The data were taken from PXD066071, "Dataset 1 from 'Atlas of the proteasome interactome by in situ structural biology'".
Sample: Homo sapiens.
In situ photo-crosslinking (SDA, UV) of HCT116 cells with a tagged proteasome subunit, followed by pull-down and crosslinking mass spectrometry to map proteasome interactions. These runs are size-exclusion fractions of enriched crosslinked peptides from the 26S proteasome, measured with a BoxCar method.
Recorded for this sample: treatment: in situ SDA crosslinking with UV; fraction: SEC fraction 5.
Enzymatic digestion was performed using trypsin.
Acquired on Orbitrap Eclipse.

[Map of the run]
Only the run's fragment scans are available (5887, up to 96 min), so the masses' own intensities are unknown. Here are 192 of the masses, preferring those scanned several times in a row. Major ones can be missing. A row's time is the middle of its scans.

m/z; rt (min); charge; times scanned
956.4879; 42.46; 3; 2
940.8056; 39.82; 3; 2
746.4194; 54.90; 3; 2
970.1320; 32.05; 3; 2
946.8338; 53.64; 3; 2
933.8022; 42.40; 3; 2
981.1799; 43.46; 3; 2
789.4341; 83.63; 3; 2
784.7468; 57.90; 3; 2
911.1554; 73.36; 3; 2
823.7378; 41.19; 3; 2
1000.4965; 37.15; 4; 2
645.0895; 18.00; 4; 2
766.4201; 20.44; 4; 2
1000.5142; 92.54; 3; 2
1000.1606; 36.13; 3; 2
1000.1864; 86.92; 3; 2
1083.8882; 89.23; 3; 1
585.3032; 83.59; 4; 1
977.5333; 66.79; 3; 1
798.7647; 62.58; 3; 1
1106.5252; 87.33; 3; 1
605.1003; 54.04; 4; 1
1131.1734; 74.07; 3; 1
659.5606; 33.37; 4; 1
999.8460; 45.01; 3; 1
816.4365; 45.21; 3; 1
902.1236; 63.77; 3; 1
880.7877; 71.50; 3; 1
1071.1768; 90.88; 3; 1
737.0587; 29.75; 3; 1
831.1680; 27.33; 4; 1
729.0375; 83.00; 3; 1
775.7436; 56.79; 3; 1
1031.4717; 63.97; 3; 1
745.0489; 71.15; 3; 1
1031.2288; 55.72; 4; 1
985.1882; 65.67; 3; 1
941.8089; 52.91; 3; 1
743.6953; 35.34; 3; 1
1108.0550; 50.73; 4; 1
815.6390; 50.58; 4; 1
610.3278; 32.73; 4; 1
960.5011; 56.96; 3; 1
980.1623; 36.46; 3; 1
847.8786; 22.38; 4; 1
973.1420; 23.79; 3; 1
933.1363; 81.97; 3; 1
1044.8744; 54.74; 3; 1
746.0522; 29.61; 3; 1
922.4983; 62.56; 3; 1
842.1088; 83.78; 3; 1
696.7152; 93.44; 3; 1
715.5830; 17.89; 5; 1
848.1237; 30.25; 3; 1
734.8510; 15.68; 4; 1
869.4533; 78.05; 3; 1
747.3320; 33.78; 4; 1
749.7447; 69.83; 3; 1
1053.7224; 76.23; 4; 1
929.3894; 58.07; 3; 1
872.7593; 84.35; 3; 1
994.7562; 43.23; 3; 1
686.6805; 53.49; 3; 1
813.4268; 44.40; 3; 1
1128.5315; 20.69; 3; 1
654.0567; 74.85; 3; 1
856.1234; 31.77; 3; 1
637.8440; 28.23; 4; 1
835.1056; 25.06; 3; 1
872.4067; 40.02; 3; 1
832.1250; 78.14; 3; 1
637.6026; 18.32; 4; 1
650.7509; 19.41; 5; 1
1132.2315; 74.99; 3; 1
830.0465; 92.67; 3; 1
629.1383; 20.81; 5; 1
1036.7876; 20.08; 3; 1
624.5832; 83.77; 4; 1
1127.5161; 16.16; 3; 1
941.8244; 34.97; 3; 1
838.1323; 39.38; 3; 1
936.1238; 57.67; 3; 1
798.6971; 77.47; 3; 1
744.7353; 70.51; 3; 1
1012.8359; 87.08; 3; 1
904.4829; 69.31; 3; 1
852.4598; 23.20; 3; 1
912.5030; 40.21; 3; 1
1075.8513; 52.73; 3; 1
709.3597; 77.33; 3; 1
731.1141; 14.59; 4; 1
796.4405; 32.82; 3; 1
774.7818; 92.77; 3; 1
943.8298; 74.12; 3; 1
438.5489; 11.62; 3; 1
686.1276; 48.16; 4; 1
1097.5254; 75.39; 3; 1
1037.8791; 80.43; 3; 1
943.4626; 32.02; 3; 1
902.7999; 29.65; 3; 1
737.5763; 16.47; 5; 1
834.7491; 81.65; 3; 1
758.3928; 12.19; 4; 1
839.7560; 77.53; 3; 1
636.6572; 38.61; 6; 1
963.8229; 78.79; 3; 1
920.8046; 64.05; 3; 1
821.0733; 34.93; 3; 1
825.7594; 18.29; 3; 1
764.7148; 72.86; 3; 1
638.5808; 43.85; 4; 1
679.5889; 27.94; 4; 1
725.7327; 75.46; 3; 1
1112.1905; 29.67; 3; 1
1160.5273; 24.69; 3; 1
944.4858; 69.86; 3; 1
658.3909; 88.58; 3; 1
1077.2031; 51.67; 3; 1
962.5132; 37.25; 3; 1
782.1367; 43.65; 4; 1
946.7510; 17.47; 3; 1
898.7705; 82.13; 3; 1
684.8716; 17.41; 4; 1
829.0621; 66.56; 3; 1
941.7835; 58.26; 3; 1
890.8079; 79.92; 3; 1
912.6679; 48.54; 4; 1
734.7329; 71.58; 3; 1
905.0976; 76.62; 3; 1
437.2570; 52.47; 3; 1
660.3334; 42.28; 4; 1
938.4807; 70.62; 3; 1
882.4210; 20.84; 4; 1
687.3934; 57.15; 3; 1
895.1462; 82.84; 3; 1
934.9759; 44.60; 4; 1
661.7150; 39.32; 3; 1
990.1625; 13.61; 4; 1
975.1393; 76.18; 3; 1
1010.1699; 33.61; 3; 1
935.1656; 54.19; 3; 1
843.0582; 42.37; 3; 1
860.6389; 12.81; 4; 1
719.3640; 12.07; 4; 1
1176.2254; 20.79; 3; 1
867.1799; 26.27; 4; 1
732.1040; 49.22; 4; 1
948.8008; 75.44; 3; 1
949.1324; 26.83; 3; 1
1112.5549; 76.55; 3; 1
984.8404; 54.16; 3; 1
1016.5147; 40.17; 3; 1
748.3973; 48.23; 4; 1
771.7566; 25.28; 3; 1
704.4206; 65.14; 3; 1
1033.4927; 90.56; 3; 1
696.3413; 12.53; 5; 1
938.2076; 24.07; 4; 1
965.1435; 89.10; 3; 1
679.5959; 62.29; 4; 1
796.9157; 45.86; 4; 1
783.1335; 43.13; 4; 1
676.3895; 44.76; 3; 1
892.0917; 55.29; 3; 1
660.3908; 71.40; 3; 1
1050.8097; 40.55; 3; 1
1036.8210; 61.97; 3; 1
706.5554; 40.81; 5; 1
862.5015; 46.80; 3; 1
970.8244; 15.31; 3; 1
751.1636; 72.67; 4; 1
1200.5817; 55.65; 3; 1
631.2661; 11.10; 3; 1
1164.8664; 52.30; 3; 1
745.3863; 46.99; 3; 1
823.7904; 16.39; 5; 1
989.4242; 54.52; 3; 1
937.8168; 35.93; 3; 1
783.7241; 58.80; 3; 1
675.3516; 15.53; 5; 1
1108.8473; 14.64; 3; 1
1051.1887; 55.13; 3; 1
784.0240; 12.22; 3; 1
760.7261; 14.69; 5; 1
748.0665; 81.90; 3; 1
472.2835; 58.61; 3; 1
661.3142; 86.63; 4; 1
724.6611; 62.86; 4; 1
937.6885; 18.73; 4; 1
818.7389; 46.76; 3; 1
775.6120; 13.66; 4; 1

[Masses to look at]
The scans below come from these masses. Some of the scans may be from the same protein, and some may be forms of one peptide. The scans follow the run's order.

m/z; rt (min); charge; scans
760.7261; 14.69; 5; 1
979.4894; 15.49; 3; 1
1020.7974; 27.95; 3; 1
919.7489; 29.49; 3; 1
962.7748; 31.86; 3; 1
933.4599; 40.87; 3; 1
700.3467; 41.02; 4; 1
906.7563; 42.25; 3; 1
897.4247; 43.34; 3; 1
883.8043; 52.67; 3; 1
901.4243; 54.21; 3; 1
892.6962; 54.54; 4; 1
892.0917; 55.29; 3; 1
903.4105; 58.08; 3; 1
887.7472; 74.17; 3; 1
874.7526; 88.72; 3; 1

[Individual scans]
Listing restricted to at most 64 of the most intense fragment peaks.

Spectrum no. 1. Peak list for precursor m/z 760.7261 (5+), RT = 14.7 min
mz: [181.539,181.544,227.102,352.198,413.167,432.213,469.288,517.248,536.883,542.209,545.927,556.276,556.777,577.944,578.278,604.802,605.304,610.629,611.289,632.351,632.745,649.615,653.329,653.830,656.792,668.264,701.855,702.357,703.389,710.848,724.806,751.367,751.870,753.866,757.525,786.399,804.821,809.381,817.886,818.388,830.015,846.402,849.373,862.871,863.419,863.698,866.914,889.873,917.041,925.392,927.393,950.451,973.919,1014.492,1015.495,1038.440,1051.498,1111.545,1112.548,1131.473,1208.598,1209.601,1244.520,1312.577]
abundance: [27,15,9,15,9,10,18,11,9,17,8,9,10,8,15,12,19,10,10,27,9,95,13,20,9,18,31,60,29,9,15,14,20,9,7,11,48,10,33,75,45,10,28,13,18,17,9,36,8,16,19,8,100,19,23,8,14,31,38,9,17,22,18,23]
Annotated peaks: y10++ = 632.745; y11++ = 668.264; y12++ = 724.806; y13++ = 804.821; y13+++ = 536.883; y15++ = 889.873; y16++ = 925.392; y17++ = 973.919; y17+++ = 649.615; y18++ = 1038.440; y20++ = 1131.473; y22++ = 1244.520; y22+++ = 830.015; y23+++ = 863.698; y24+++ = 917.041; b4 = 469.288; b5 = 632.351; b6 = 703.389; b6++ = 352.198; b7 = 863.419; b7++ = 432.213; b8 = 950.451; b9 = 1051.498; b11 = 1312.577; b11++ = 656.792; b15++ = 862.871; b16++ = 927.393; b9-H2O++ = 517.248; internal PE = 227.102; internal PEGE = 413.167; internal PEGEE = 542.209
Call: RQALYAC[Carbamidomethyl]STC[Carbamidomethyl]TPEGEEPAGIC[Carbamidomethyl]LAC[Carbamidomethyl]SYEC[Carbamidomethyl]HGSHK [near certain]
Source protein: Putative E3 ubiquitin-protein ligase UBR7 (UBR7, Q8N806)

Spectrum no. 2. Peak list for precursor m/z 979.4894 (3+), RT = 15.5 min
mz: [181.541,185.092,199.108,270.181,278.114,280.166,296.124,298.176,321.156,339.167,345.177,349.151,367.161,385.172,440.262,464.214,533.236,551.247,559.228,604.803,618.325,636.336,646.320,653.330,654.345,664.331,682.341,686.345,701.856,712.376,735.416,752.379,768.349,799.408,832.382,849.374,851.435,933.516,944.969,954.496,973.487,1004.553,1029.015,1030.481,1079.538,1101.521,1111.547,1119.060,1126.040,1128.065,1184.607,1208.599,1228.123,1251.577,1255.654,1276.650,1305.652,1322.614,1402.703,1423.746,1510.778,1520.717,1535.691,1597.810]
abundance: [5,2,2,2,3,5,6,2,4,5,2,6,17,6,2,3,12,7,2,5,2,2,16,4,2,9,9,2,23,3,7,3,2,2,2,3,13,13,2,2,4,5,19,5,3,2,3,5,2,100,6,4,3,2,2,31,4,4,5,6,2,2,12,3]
Annotated peaks: y4 = 440.262; y7 = 735.416; y9 = 933.516; y10 = 1004.553; y13 = 1255.654; y15 = 1423.746; y15++ = 712.376; y16 = 1510.778; y17 = 1597.810; y17++ = 799.408; y19++ = 944.969; y21++ = 1029.015; y22++ = 1079.538; y23++ = 1128.065; y24++ = 1184.607; y25++ = 1228.123; y26++ = 1276.650; b4 = 385.172; b7 = 682.341; b23++ = 1101.521; y23-H2O++ = 1119.060; b3-H2O = 296.124; b4-H2O = 367.161; b5-H2O = 464.214; b6-H2O = 551.247; b7-H2O = 664.331; a2 = 199.108; a7 = 654.345; parent-H2O+++ = 973.487; internal PS = 185.092; internal PSI-H2O = 280.166; internal PSI = 298.176
Call: EPSAPSIPTPAYQSSPAGGHAPTPPTPAPR [near certain]
Source protein: Programmed cell death 6-interacting protein (PDCD6IP, Q8WUM4)

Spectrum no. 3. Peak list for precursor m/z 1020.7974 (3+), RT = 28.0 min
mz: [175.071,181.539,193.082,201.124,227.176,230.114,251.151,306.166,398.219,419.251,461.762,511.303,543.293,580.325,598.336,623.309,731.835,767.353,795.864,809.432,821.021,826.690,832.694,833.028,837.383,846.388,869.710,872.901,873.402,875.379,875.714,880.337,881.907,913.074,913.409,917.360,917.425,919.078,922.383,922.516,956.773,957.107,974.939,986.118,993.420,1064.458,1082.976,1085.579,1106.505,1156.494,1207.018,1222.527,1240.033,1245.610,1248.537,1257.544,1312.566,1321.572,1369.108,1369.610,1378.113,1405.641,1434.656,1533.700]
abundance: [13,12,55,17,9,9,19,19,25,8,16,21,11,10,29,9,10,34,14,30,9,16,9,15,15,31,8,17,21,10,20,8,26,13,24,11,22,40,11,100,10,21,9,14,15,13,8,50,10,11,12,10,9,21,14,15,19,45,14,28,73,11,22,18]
Annotated peaks: y2 = 193.082; y3 = 306.166; y4 = 419.251; y13 = 1369.610; b2 = 251.151; b3 = 398.219; b4 = 511.303; b5 = 598.336; b7 = 809.432; b8 = 922.516; b8++ = 461.762; b9 = 1085.579; b9++ = 543.293; b10 = 1245.610; b10++ = 623.309; b11 = 1405.641; b12++ = 731.835; b13 = 1533.700; b13++ = 767.353; b14++ = 795.864; b15++ = 846.388; b16++ = 881.907; b17++ = 917.425; b18++ = 974.939; b20++ = 1082.976; b21++ = 1156.494; b22++ = 1207.018; b23++ = 1257.544; b24++ = 1321.572; b25++ = 1378.113; b26++ = 1434.656; y2-H2O = 175.071; b5-H2O = 580.325; b15-H2O++ = 837.383; b16-H2O++ = 872.901; b23-H2O++ = 1248.537; b24-H2O++ = 1312.566; b25-H2O++ = 1369.108; internal IS = 201.124; internal LI = 227.176; internal TQ = 230.114; b16-H2O++ iso1 = 873.402
Call: IHFISPNIYC[Carbamidomethyl]C[Carbamidomethyl]GAGTAADTDM[Oxidation]TTQLISS [near certain]
Source protein: Proteasome subunit beta type-7 (PSMB7, Q99436)

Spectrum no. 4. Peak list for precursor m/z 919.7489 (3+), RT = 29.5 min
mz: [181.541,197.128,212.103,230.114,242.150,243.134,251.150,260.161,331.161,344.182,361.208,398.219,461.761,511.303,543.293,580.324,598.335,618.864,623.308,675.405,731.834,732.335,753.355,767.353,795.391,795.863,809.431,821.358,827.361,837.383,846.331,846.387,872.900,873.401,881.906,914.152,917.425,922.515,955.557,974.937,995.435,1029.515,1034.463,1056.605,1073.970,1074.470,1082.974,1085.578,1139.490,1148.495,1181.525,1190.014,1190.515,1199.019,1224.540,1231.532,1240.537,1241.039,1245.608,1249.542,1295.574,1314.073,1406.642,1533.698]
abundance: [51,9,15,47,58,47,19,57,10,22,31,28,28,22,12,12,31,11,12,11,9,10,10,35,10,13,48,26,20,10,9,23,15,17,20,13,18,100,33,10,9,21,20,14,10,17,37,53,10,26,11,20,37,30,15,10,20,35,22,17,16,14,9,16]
Compared with scan 3, this peptide measures about 303.15 Da lighter. Shared peaks include scan 3's b13, b13++, b14++, b15++, b16++, b17++, b18++ and b20++.
Annotated peaks: y2 = 260.161; y3 = 361.208; y9 = 995.435; y12 = 1224.540; y13 = 1295.574; b2 = 251.150; b3 = 398.219; b4 = 511.303; b5 = 598.335; b7 = 809.431; b8 = 922.515; b8++ = 461.761; b9 = 1085.578; b9++ = 543.293; b10 = 1245.608; b10++ = 623.308; b12++ = 731.834; b13 = 1533.698; b13++ = 767.353; b14++ = 795.863; b15++ = 846.387; b16++ = 881.906; b17++ = 917.425; b18++ = 974.937; b20++ = 1082.974; b21++ = 1148.495; b22++ = 1199.019; b23++ = 1249.542; y2-H2O = 242.150; y2-NH3 = 243.134; y3-NH3 = 344.182; y24-NH3++ = 1314.073; b5-H2O = 580.324; b15-H2O++ = 837.383; b16-H2O++ = 872.900; b20-H2O++ = 1073.970; b20-NH3++ = 1074.470; b21-H2O++ = 1139.490; b22-H2O++ = 1190.014; b22-NH3++ = 1190.515; b23-H2O++ = 1240.537; b23-NH3++ = 1241.039; internal PN = 212.103; internal TQ = 230.114; internal TTQ = 331.161; b12++ iso1 = 732.335; b16-H2O++ iso1 = 873.401
Call: IHFISPNIYC[Carbamidomethyl]C[Carbamidomethyl]GAGTAADTDMTTQL [near certain]
Source protein: Proteasome subunit beta type-7 (PSMB7, Q99436)

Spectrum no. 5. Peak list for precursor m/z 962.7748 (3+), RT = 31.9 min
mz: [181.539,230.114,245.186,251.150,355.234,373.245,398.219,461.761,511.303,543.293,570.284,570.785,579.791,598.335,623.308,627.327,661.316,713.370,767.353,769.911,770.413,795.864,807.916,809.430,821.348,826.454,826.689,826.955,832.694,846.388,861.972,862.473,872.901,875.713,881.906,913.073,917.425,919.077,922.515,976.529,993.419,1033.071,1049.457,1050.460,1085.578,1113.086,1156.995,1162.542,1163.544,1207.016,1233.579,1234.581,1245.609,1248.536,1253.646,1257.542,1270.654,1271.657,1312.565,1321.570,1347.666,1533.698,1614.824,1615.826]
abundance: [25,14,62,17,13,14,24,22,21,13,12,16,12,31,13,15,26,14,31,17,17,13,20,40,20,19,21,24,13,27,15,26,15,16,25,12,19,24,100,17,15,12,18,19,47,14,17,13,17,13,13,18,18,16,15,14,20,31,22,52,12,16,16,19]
Against scan 3, this peptide measures about 174.07 Da lighter. Shared peaks include scan 3's b13++, b14++, b15++, b16++, b17++, b22++, b23++ and b24++. Shifted by that mass: scan 3's y4 to 245.186 (y2 here).
Annotated peaks: y2 = 245.186; y3 = 373.245; b2 = 251.150; b3 = 398.219; b4 = 511.303; b5 = 598.335; b7 = 809.430; b8 = 922.515; b8++ = 461.761; b9 = 1085.578; b9++ = 543.293; b10 = 1245.609; b10++ = 623.308; b13 = 1533.698; b13++ = 767.353; b14++ = 795.864; b15++ = 846.388; b16++ = 881.906; b17++ = 917.425; b22++ = 1207.016; b23++ = 1257.542; b24++ = 1321.570; y3-H2O = 355.234; b16-H2O++ = 872.901; b23-H2O++ = 1248.536; b24-H2O++ = 1312.565; internal TQ = 230.114
Call: IHFISPNIYC[Carbamidomethyl]C[Carbamidomethyl]GAGTAADTDM[Oxidation]TTQLI [near certain]
Source protein: Proteasome subunit beta type-7 (PSMB7, Q99436)

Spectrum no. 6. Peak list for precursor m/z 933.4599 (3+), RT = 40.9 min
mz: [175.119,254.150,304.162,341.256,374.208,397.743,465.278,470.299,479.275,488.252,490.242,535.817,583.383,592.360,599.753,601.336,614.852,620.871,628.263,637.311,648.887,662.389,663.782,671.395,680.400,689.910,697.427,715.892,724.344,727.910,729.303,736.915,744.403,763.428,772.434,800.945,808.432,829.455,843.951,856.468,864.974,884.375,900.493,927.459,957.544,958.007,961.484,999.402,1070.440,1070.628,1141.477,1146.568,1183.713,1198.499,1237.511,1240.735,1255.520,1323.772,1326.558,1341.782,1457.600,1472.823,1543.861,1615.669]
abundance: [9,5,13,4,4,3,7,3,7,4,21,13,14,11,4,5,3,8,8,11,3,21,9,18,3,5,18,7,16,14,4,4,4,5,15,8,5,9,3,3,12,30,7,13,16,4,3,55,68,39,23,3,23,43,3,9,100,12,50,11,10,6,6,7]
Annotated peaks: y1 = 175.119; y2 = 304.162; y3 = 490.242; y4 = 637.311; y5 = 724.344; y6 = 884.375; y7 = 999.402; y8 = 1070.440; y9 = 1141.477; y10 = 1198.499; y10++ = 599.753; y11 = 1255.520; y11++ = 628.263; y12 = 1326.558; y12++ = 663.782; y13 = 1457.600; y13++ = 729.303; y15 = 1615.669; b3 = 341.256; b4 = 470.299; b5 = 583.383; b6 = 697.427; b7++ = 397.743; b8 = 957.544; b8++ = 479.275; b9 = 1070.628; b9++ = 535.817; b10 = 1183.713; b10++ = 592.360; b11 = 1240.735; b11++ = 620.871; b12 = 1341.782; b12++ = 671.395; b13 = 1472.823; b13++ = 736.915; b14 = 1543.861; b14++ = 772.434; b15++ = 800.945; b16++ = 829.455; b17++ = 864.974; b18++ = 900.493; b19++ = 958.007; y11-H2O = 1237.511; b6-NH3 = 680.400; b12-H2O = 1323.772; b12-H2O++ = 662.389; b13-H2O++ = 727.910; b14-H2O++ = 763.428; b17-NH3++ = 856.468; b22-NH3++ = 1146.568; parent-H2O+++ = 927.459; internal PYL = 374.208; internal INPY = 488.252
Call: KVIEINPYLLGTMAGGAADC[Carbamidomethyl]SFWER [near certain]
Source protein: Proteasome subunit beta type-5 (PSMB5, P28074)

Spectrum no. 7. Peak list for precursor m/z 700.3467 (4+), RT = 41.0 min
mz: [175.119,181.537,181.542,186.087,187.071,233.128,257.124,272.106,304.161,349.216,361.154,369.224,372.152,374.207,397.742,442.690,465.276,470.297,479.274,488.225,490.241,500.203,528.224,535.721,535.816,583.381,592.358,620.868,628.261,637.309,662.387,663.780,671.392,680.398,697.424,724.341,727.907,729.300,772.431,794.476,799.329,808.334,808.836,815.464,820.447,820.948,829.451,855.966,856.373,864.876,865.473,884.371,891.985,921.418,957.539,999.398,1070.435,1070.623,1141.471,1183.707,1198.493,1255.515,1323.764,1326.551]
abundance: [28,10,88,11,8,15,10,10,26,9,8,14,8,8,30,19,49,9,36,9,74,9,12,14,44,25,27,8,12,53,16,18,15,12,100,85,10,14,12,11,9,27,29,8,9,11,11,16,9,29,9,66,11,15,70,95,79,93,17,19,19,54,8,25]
Same neutral mass as scan 6, in a different charge state and at about the same time. The peaks in common include that scan's y8, y9, y10, y11, y11++, y12, y12++ and y13++.
Annotated peaks: y1 = 175.119; y2 = 304.161; y3 = 490.241; y4 = 637.309; y5 = 724.341; y6 = 884.371; y6++ = 442.690; y7 = 999.398; y7++ = 500.203; y8 = 1070.435; y8++ = 535.721; y9 = 1141.471; y10 = 1198.493; y11 = 1255.515; y11++ = 628.261; y12 = 1326.551; y12++ = 663.780; y13++ = 729.300; y15++ = 808.334; y16++ = 864.876; y17++ = 921.418; b4 = 470.297; b5 = 583.381; b6 = 697.424; b6++ = 349.216; b7 = 794.476; b7++ = 397.742; b8 = 957.539; b8++ = 479.274; b9 = 1070.623; b9++ = 535.816; b10 = 1183.707; b10++ = 592.358; b11++ = 620.868; b12++ = 671.392; b14++ = 772.431; b16++ = 829.451; y15-H2O++ = 799.329; b6-NH3 = 680.398; b12-H2O = 1323.764; b12-H2O++ = 662.387; b13-H2O++ = 727.907; b16-H2O++ = 820.447; b17-H2O++ = 855.966; internal AGG = 186.087; internal AD = 187.071; internal AGGA = 257.124; internal GTMA = 361.154; internal PYL = 374.207; y15++ iso1 = 808.836; b16-H2O++ iso1 = 820.948
Call: KVIEINPYLLGTMAGGAADC[Carbamidomethyl]SFWER [near certain]
Source protein: Proteasome subunit beta type-5 (PSMB5, P28074)

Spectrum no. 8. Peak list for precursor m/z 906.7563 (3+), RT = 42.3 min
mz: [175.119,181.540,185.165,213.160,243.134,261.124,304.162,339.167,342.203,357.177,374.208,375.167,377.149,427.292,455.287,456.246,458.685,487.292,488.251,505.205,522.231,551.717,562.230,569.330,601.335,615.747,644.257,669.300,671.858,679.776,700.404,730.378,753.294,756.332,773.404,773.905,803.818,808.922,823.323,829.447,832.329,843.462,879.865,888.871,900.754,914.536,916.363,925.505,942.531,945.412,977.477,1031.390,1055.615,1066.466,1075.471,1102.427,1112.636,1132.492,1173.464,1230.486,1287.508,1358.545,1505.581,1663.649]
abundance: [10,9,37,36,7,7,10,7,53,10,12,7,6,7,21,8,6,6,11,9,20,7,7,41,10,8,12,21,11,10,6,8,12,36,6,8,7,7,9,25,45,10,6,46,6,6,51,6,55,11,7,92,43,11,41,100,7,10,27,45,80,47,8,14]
Annotated peaks: y1 = 175.119; y2 = 304.162; y3 = 522.231; y4 = 669.300; y5 = 756.332; y6 = 916.363; y6++ = 458.685; y7 = 1031.390; y8 = 1102.427; y8++ = 551.717; y9 = 1173.464; y10 = 1230.486; y10++ = 615.747; y11 = 1287.508; y11++ = 644.257; y12 = 1358.545; y12++ = 679.776; y13 = 1505.581; y13++ = 753.294; y14++ = 803.818; y15 = 1663.649; y15++ = 832.329; y16++ = 888.871; y17++ = 945.412; y19++ = 1075.471; y20++ = 1132.492; b2 = 213.160; b3 = 342.203; b4 = 455.287; b5 = 569.330; b7 = 829.447; b8 = 942.531; b9 = 1055.615; b10 = 1112.636; y3-NH3 = 505.205; y15-H2O++ = 823.323; y16-H2O++ = 879.865; y19-H2O++ = 1066.466; b8-NH3 = 925.505; a2 = 185.165; a4 = 427.292; a8 = 914.536; parent-H2O+++ = 900.754; internal IE = 243.134; internal PY = 261.124; internal EIN-H2O = 339.167; internal EIN = 357.177; internal PYL = 374.208; internal NPY = 375.167; internal GTM[Oxidation]A = 377.149; internal PYLL = 487.292; internal INPY = 488.251
Call: VIEINPYLLGTM[Oxidation]AGGAADC[Carbamidomethyl]SFW[Dioxidation]ER [very likely]
Source protein: Proteasome subunit beta type-5 (PSMB5, P28074)

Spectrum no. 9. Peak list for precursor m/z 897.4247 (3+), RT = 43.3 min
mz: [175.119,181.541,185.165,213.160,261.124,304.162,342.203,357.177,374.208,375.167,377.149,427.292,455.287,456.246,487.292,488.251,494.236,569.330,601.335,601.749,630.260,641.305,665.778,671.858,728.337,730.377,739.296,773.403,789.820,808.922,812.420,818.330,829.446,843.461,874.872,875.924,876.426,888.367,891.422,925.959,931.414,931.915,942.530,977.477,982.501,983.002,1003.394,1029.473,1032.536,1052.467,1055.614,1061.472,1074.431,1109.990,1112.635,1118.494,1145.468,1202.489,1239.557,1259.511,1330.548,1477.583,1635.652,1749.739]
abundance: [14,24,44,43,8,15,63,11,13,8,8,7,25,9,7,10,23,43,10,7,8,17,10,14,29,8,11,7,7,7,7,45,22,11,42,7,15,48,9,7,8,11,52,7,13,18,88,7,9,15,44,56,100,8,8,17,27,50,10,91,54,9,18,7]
Compared with scan 8, this peptide measures about 27.99 Da lighter. The peaks in common include that scan's b4, b5, b7, b8, b9, b10, y1 and y2. Moved by the same mass: that scan's y3 to 494.236, y4 to 641.305, y5 to 728.337, y6 to 888.367, y7 to 1003.394.
Annotated peaks: y1 = 175.119; y2 = 304.162; y3 = 494.236; y4 = 641.305; y5 = 728.337; y6 = 888.367; y7 = 1003.394; y8 = 1074.431; y9 = 1145.468; y10 = 1202.489; y10++ = 601.749; y11 = 1259.511; y11++ = 630.260; y12 = 1330.548; y12++ = 665.778; y13 = 1477.583; y13++ = 739.296; y14++ = 789.820; y15 = 1635.652; y15++ = 818.330; y16++ = 874.872; y17++ = 931.414; y19++ = 1061.472; y20++ = 1118.494; y22++ = 1239.557; b2 = 213.160; b3 = 342.203; b4 = 455.287; b5 = 569.330; b7 = 829.446; b8 = 942.530; b9 = 1055.614; b10 = 1112.635; y19-CH4SO++ = 1029.473; y19-H2O++ = 1052.467; y20-NH3++ = 1109.990; b7-NH3 = 812.420; a2 = 185.165; a4 = 427.292; parent-H2O+++ = 891.422; internal PY = 261.124; internal EIN = 357.177; internal PYL = 374.208; internal NPY = 375.167; internal GTM[Oxidation]A = 377.149; internal PYLL = 487.292; internal INPY = 488.251; y17++ iso1 = 931.915
Call: VIEINPYLLGTM[Oxidation]AGGAADC[Carbamidomethyl]SFW[Trp->Kynurenin]ER [very likely]
Source protein: Proteasome subunit beta type-5 (PSMB5, P28074)

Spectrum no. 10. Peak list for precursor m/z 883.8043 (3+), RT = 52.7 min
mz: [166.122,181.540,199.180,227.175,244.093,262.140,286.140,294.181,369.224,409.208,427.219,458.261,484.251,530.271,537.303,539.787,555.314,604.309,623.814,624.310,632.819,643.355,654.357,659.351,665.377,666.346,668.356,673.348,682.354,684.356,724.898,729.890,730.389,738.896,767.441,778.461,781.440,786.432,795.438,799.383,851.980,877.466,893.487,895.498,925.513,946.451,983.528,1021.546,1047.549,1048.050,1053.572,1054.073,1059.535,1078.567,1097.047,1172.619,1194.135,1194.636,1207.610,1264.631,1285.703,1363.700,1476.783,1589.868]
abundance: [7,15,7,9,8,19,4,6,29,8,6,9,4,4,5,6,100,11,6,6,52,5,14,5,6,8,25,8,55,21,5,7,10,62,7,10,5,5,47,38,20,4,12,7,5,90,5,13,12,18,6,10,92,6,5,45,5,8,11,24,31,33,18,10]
Annotated peaks: no assignments
Call: none found

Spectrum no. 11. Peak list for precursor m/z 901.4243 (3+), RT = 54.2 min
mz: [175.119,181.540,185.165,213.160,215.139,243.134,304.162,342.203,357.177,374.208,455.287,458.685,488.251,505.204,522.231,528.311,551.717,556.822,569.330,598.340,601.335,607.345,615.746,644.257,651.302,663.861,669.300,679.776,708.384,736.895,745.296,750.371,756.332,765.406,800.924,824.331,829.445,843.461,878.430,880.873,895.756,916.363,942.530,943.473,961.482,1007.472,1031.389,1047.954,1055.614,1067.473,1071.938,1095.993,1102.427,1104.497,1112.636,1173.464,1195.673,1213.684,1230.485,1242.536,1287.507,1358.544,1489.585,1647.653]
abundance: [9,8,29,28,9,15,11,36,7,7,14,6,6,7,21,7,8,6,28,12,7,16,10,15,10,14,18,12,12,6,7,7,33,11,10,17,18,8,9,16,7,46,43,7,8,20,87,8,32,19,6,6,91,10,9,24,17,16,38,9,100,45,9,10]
Compared with scan 8, the neutral mass is about 16.00 Da lighter. Shared peaks include scan 8's y8++, y9, y10, y10++, y11, y11++, y12 and y12++. Shifted by that mass, divided by the ion's charge: that scan's y13 to 1489.585, y13++ to 745.296, y15 to 1647.653, y15++ to 824.331, y16++ to 880.873.
Annotated peaks: y1 = 175.119; y2 = 304.162; y3 = 522.231; y4 = 669.300; y5 = 756.332; y6 = 916.363; y6++ = 458.685; y7 = 1031.389; y8 = 1102.427; y8++ = 551.717; y9 = 1173.464; y10 = 1230.485; y10++ = 615.746; y11 = 1287.507; y11++ = 644.257; y12 = 1358.544; y12++ = 679.776; y13 = 1489.585; y13++ = 745.296; y15 = 1647.653; y15++ = 824.331; y16++ = 880.873; y19++ = 1067.473; b2 = 213.160; b3 = 342.203; b4 = 455.287; b5 = 569.330; b7 = 829.445; b8 = 942.530; b9 = 1055.614; b10 = 1112.636; b11 = 1213.684; y3-NH3 = 505.204; b11-H2O = 1195.673; a2 = 185.165; parent-NH3+++ = 895.756; internal IE-CO = 215.139; internal IE = 243.134; internal EIN = 357.177; internal PYL = 374.208; internal INPY = 488.251
Call: VIEINPYLLGTMAGGAADC[Carbamidomethyl]SFW[Dioxidation]ER [very likely]
Source protein: Proteasome subunit beta type-5 (PSMB5, P28074)

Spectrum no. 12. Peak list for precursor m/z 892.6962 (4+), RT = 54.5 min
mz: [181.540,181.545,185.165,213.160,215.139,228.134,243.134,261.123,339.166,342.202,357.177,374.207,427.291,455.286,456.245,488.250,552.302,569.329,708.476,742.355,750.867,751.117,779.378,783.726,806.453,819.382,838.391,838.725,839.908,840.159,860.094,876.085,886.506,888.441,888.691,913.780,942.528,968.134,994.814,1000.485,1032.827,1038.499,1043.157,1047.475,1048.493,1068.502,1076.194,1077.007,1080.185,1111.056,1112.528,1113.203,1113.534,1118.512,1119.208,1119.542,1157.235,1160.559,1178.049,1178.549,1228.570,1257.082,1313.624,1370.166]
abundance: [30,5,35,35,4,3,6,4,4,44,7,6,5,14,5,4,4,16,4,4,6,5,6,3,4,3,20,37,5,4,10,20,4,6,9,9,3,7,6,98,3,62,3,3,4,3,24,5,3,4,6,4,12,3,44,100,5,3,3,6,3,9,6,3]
Against scan 11, this peptide measures about 865.50 Da heavier. The peaks in common include that scan's b2, b3, b4, b5 and b8. Shifted by that mass, divided by the ion's charge: that scan's y10++ to 1048.493 (y17++ here), y11++ to 1077.007 (y18++ here), y12++ to 1112.528 (y19++ here), y13++ to 1178.049 (y20++ here), y15++ to 1257.082 (y22++ here).
Annotated peaks: y17++ = 1048.493; y18++ = 1077.007; y19++ = 1112.528; y20++ = 1178.049; y21++ = 1228.570; y21+++ = 819.382; y22++ = 1257.082; y22+++ = 838.391; y23++ = 1313.624; y23+++ = 876.085; y24++ = 1370.166; y24+++ = 913.780; y25+++ = 968.134; y26+++ = 1000.485; y27+++ = 1038.499; y28+++ = 1076.194; y29+++ = 1119.208; b2 = 213.160; b3 = 342.202; b4 = 455.286; b5 = 569.329; b8 = 942.528; y18-NH3++ = 1068.502; b5-NH3 = 552.302; a2 = 185.165; a4 = 427.291; parent-NH3++++ = 888.441; internal IE-CO = 215.139; internal IN = 228.134; internal IE = 243.134; internal PY = 261.123; internal EIN-H2O = 339.166; internal EIN = 357.177; internal PYL = 374.207; internal INPY = 488.250; y22+++ iso1 = 838.725; parent-NH3++++ iso1 = 888.691; y29+++ iso1 = 1119.542; y20++ iso1 = 1178.549
Call: VIEINPYLLGTMAGGAADC[Carbamidomethyl]SFWERLLARQC[Carbamidomethyl]R [very likely]
Source protein: Proteasome subunit beta type-5 (PSMB5, P28074)

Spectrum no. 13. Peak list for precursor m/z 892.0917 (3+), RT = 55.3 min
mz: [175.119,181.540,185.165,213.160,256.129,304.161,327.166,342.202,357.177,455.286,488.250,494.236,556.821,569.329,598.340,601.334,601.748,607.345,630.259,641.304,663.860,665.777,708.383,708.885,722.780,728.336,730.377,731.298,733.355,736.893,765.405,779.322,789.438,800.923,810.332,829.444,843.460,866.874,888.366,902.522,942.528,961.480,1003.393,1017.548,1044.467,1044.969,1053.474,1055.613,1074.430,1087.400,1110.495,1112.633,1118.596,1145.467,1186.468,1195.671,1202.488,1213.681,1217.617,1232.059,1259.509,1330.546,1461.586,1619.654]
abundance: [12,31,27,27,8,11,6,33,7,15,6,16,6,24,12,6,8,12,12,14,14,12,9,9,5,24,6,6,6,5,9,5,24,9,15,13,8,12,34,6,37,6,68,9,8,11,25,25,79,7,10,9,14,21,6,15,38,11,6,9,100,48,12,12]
Against scan 9, the neutral mass is about 16.00 Da lighter. The peaks in common include that scan's y8, y9, y10, y10++, y11, y11++, y12 and y12++. Moved by the same mass, divided by the ion's charge: that scan's y13 to 1461.586, y13++ to 731.298, y15 to 1619.654, y15++ to 810.332, y16++ to 866.874.
Annotated peaks: y1 = 175.119; y2 = 304.161; y3 = 494.236; y4 = 641.304; y5 = 728.336; y6 = 888.366; y7 = 1003.393; y8 = 1074.430; y9 = 1145.467; y10 = 1202.488; y10++ = 601.748; y11 = 1259.509; y11++ = 630.259; y12 = 1330.546; y12++ = 665.777; y13 = 1461.586; y13++ = 731.298; y15 = 1619.654; y15++ = 810.332; y16++ = 866.874; y19++ = 1053.474; y20++ = 1110.495; b2 = 213.160; b3 = 342.202; b4 = 455.286; b5 = 569.329; b7 = 829.444; b8 = 942.528; b9 = 1055.613; b10 = 1112.633; b11 = 1213.681; y13-NH3++ = 722.780; y19-H2O++ = 1044.467; y19-NH3++ = 1044.969; b11-H2O = 1195.671; a2 = 185.165; internal EIN = 357.177; internal INPY = 488.250
Call: VIEINPYLLGTMAGGAADC[Carbamidomethyl]SFW[Trp->Kynurenin]ER [very likely]
Source protein: Proteasome subunit beta type-5 (PSMB5, P28074)

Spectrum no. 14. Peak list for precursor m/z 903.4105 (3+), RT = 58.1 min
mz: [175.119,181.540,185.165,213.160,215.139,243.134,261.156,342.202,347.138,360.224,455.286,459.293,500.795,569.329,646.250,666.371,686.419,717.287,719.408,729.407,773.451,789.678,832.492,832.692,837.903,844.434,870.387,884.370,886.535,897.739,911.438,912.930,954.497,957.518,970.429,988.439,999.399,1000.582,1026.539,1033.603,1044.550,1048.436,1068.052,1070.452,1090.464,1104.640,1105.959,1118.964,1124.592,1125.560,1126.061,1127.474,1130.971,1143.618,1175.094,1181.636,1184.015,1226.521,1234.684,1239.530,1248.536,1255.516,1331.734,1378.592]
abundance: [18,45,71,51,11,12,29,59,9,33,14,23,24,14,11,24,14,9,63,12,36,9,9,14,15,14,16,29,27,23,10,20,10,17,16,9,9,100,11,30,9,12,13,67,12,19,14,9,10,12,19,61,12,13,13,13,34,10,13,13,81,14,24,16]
Annotated peaks: no assignments
Call: no reliable match

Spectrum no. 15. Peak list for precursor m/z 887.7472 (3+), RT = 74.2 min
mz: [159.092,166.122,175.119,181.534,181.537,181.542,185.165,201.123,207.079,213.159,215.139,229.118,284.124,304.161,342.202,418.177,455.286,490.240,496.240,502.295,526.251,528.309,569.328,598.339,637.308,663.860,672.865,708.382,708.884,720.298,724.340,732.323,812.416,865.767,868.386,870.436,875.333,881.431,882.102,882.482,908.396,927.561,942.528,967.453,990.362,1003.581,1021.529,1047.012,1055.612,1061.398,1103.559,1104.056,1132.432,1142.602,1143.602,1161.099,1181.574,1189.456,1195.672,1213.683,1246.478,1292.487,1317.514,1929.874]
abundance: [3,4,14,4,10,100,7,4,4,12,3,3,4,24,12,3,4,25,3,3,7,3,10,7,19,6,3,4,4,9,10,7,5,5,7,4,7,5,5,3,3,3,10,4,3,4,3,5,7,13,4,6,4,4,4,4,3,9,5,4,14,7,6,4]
Compared with scan 13, the neutral mass is about 13.03 Da lighter. Shared peaks include scan 13's b3, b4, b5, b8, b9, b11, y1 and y2. Shifted by that mass: scan 13's y6 to 875.333, y7 to 990.362, y8 to 1061.398, y9 to 1132.432, y10 to 1189.456.
Annotated peaks: y1 = 175.119; y2 = 304.161; y3 = 490.240; y4 = 637.308; y5 = 724.340; y6 = 875.333; y7 = 990.362; y8 = 1061.398; y9 = 1132.432; y10 = 1189.456; y11 = 1246.478; y12 = 1317.514; b2 = 213.159; b3 = 342.202; b4 = 455.286; b5 = 569.328; b8 = 942.528; b9 = 1055.612; b11 = 1213.683; b7-NH3 = 812.416; b11-H2O = 1195.672; a2 = 185.165; imm(W) = 159.092
Call: VIEINPYLLGTMAGGAADC[Trioxidation]SFWER [very likely]
Source protein: Proteasome subunit beta type-5 (PSMB5, P28074)

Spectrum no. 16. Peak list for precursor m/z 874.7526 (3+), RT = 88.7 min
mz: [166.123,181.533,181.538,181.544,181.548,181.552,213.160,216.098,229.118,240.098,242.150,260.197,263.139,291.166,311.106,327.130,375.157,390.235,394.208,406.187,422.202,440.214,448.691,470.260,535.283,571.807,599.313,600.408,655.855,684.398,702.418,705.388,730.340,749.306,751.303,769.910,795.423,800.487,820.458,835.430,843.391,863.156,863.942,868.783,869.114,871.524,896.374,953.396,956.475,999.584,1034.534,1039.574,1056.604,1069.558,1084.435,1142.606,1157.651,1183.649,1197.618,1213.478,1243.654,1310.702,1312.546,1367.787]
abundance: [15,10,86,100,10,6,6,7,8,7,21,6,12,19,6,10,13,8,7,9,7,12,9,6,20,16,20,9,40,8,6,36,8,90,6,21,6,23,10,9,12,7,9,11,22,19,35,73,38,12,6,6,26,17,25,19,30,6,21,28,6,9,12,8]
Annotated peaks: y3 = 406.187; y6 = 749.306; y6++ = 375.157; y7 = 896.374; y7++ = 448.691; y8 = 953.396; y9 = 1084.435; y10 = 1213.478; y11 = 1312.546; b8 = 843.391; b9 = 956.475; b10 = 1069.558; b11 = 1197.618; b12 = 1310.702; internal QLVE = 470.260
Call: APMLDESVIIQLVEMGFPMDAC[Carbamidomethyl]R [near certain]
Source protein: a variant or close relative of Ubiquitin carboxyl-terminal hydrolase 5 (USP5, P45974)

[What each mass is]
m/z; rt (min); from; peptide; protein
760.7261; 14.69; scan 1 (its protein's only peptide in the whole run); RQALYAC[Carbamidomethyl]STC[Carbamidomethyl]TPEGEEPAGIC[Carbamidomethyl]LAC[Carbamidomethyl]SYEC[Carbamidomethyl]HGSHK; UBR7 (rests on one peptide)
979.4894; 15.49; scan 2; EPSAPSIPTPAYQSSPAGGHAPTPPTPAPR; PDCD6IP
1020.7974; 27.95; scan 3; IHFISPNIYC[Carbamidomethyl]C[Carbamidomethyl]GAGTAADTDM[Oxidation]TTQLISS; PSMB7
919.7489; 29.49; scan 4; IHFISPNIYC[Carbamidomethyl]C[Carbamidomethyl]GAGTAADTDMTTQL; PSMB7
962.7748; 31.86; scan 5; IHFISPNIYC[Carbamidomethyl]C[Carbamidomethyl]GAGTAADTDM[Oxidation]TTQLI; PSMB7
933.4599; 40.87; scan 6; KVIEINPYLLGTMAGGAADC[Carbamidomethyl]SFWER; PSMB5
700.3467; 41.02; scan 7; KVIEINPYLLGTMAGGAADC[Carbamidomethyl]SFWER; PSMB5
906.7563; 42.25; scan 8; VIEINPYLLGTM[Oxidation]AGGAADC[Carbamidomethyl]SFW[Dioxidation]ER; PSMB5
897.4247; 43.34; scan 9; VIEINPYLLGTM[Oxidation]AGGAADC[Carbamidomethyl]SFW[Trp->Kynurenin]ER; PSMB5
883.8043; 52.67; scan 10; unlabelled; -
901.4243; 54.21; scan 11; VIEINPYLLGTMAGGAADC[Carbamidomethyl]SFW[Dioxidation]ER; PSMB5
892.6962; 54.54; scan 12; VIEINPYLLGTMAGGAADC[Carbamidomethyl]SFWERLLARQC[Carbamidomethyl]R; PSMB5
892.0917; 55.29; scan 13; VIEINPYLLGTMAGGAADC[Carbamidomethyl]SFW[Trp->Kynurenin]ER; PSMB5
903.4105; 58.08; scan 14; unlabelled; -
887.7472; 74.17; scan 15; VIEINPYLLGTMAGGAADC[Trioxidation]SFWER; PSMB5
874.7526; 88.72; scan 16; APMLDESVIIQLVEMGFPMDAC[Carbamidomethyl]R; a variant or close relative of USP5

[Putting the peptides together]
- Scans 3, 4 and 5: 3 peptides of Proteasome subunit beta type-7 (PSMB7, Q99436). These scans cover residues 77-104 of its 277 residues.
- Scans 6, 7, 8, 9, 11, 12, 13 and 15: 3 peptides of Proteasome subunit beta type-5 (PSMB5, P28074). These scans cover residues 92-123 of its 263 residues.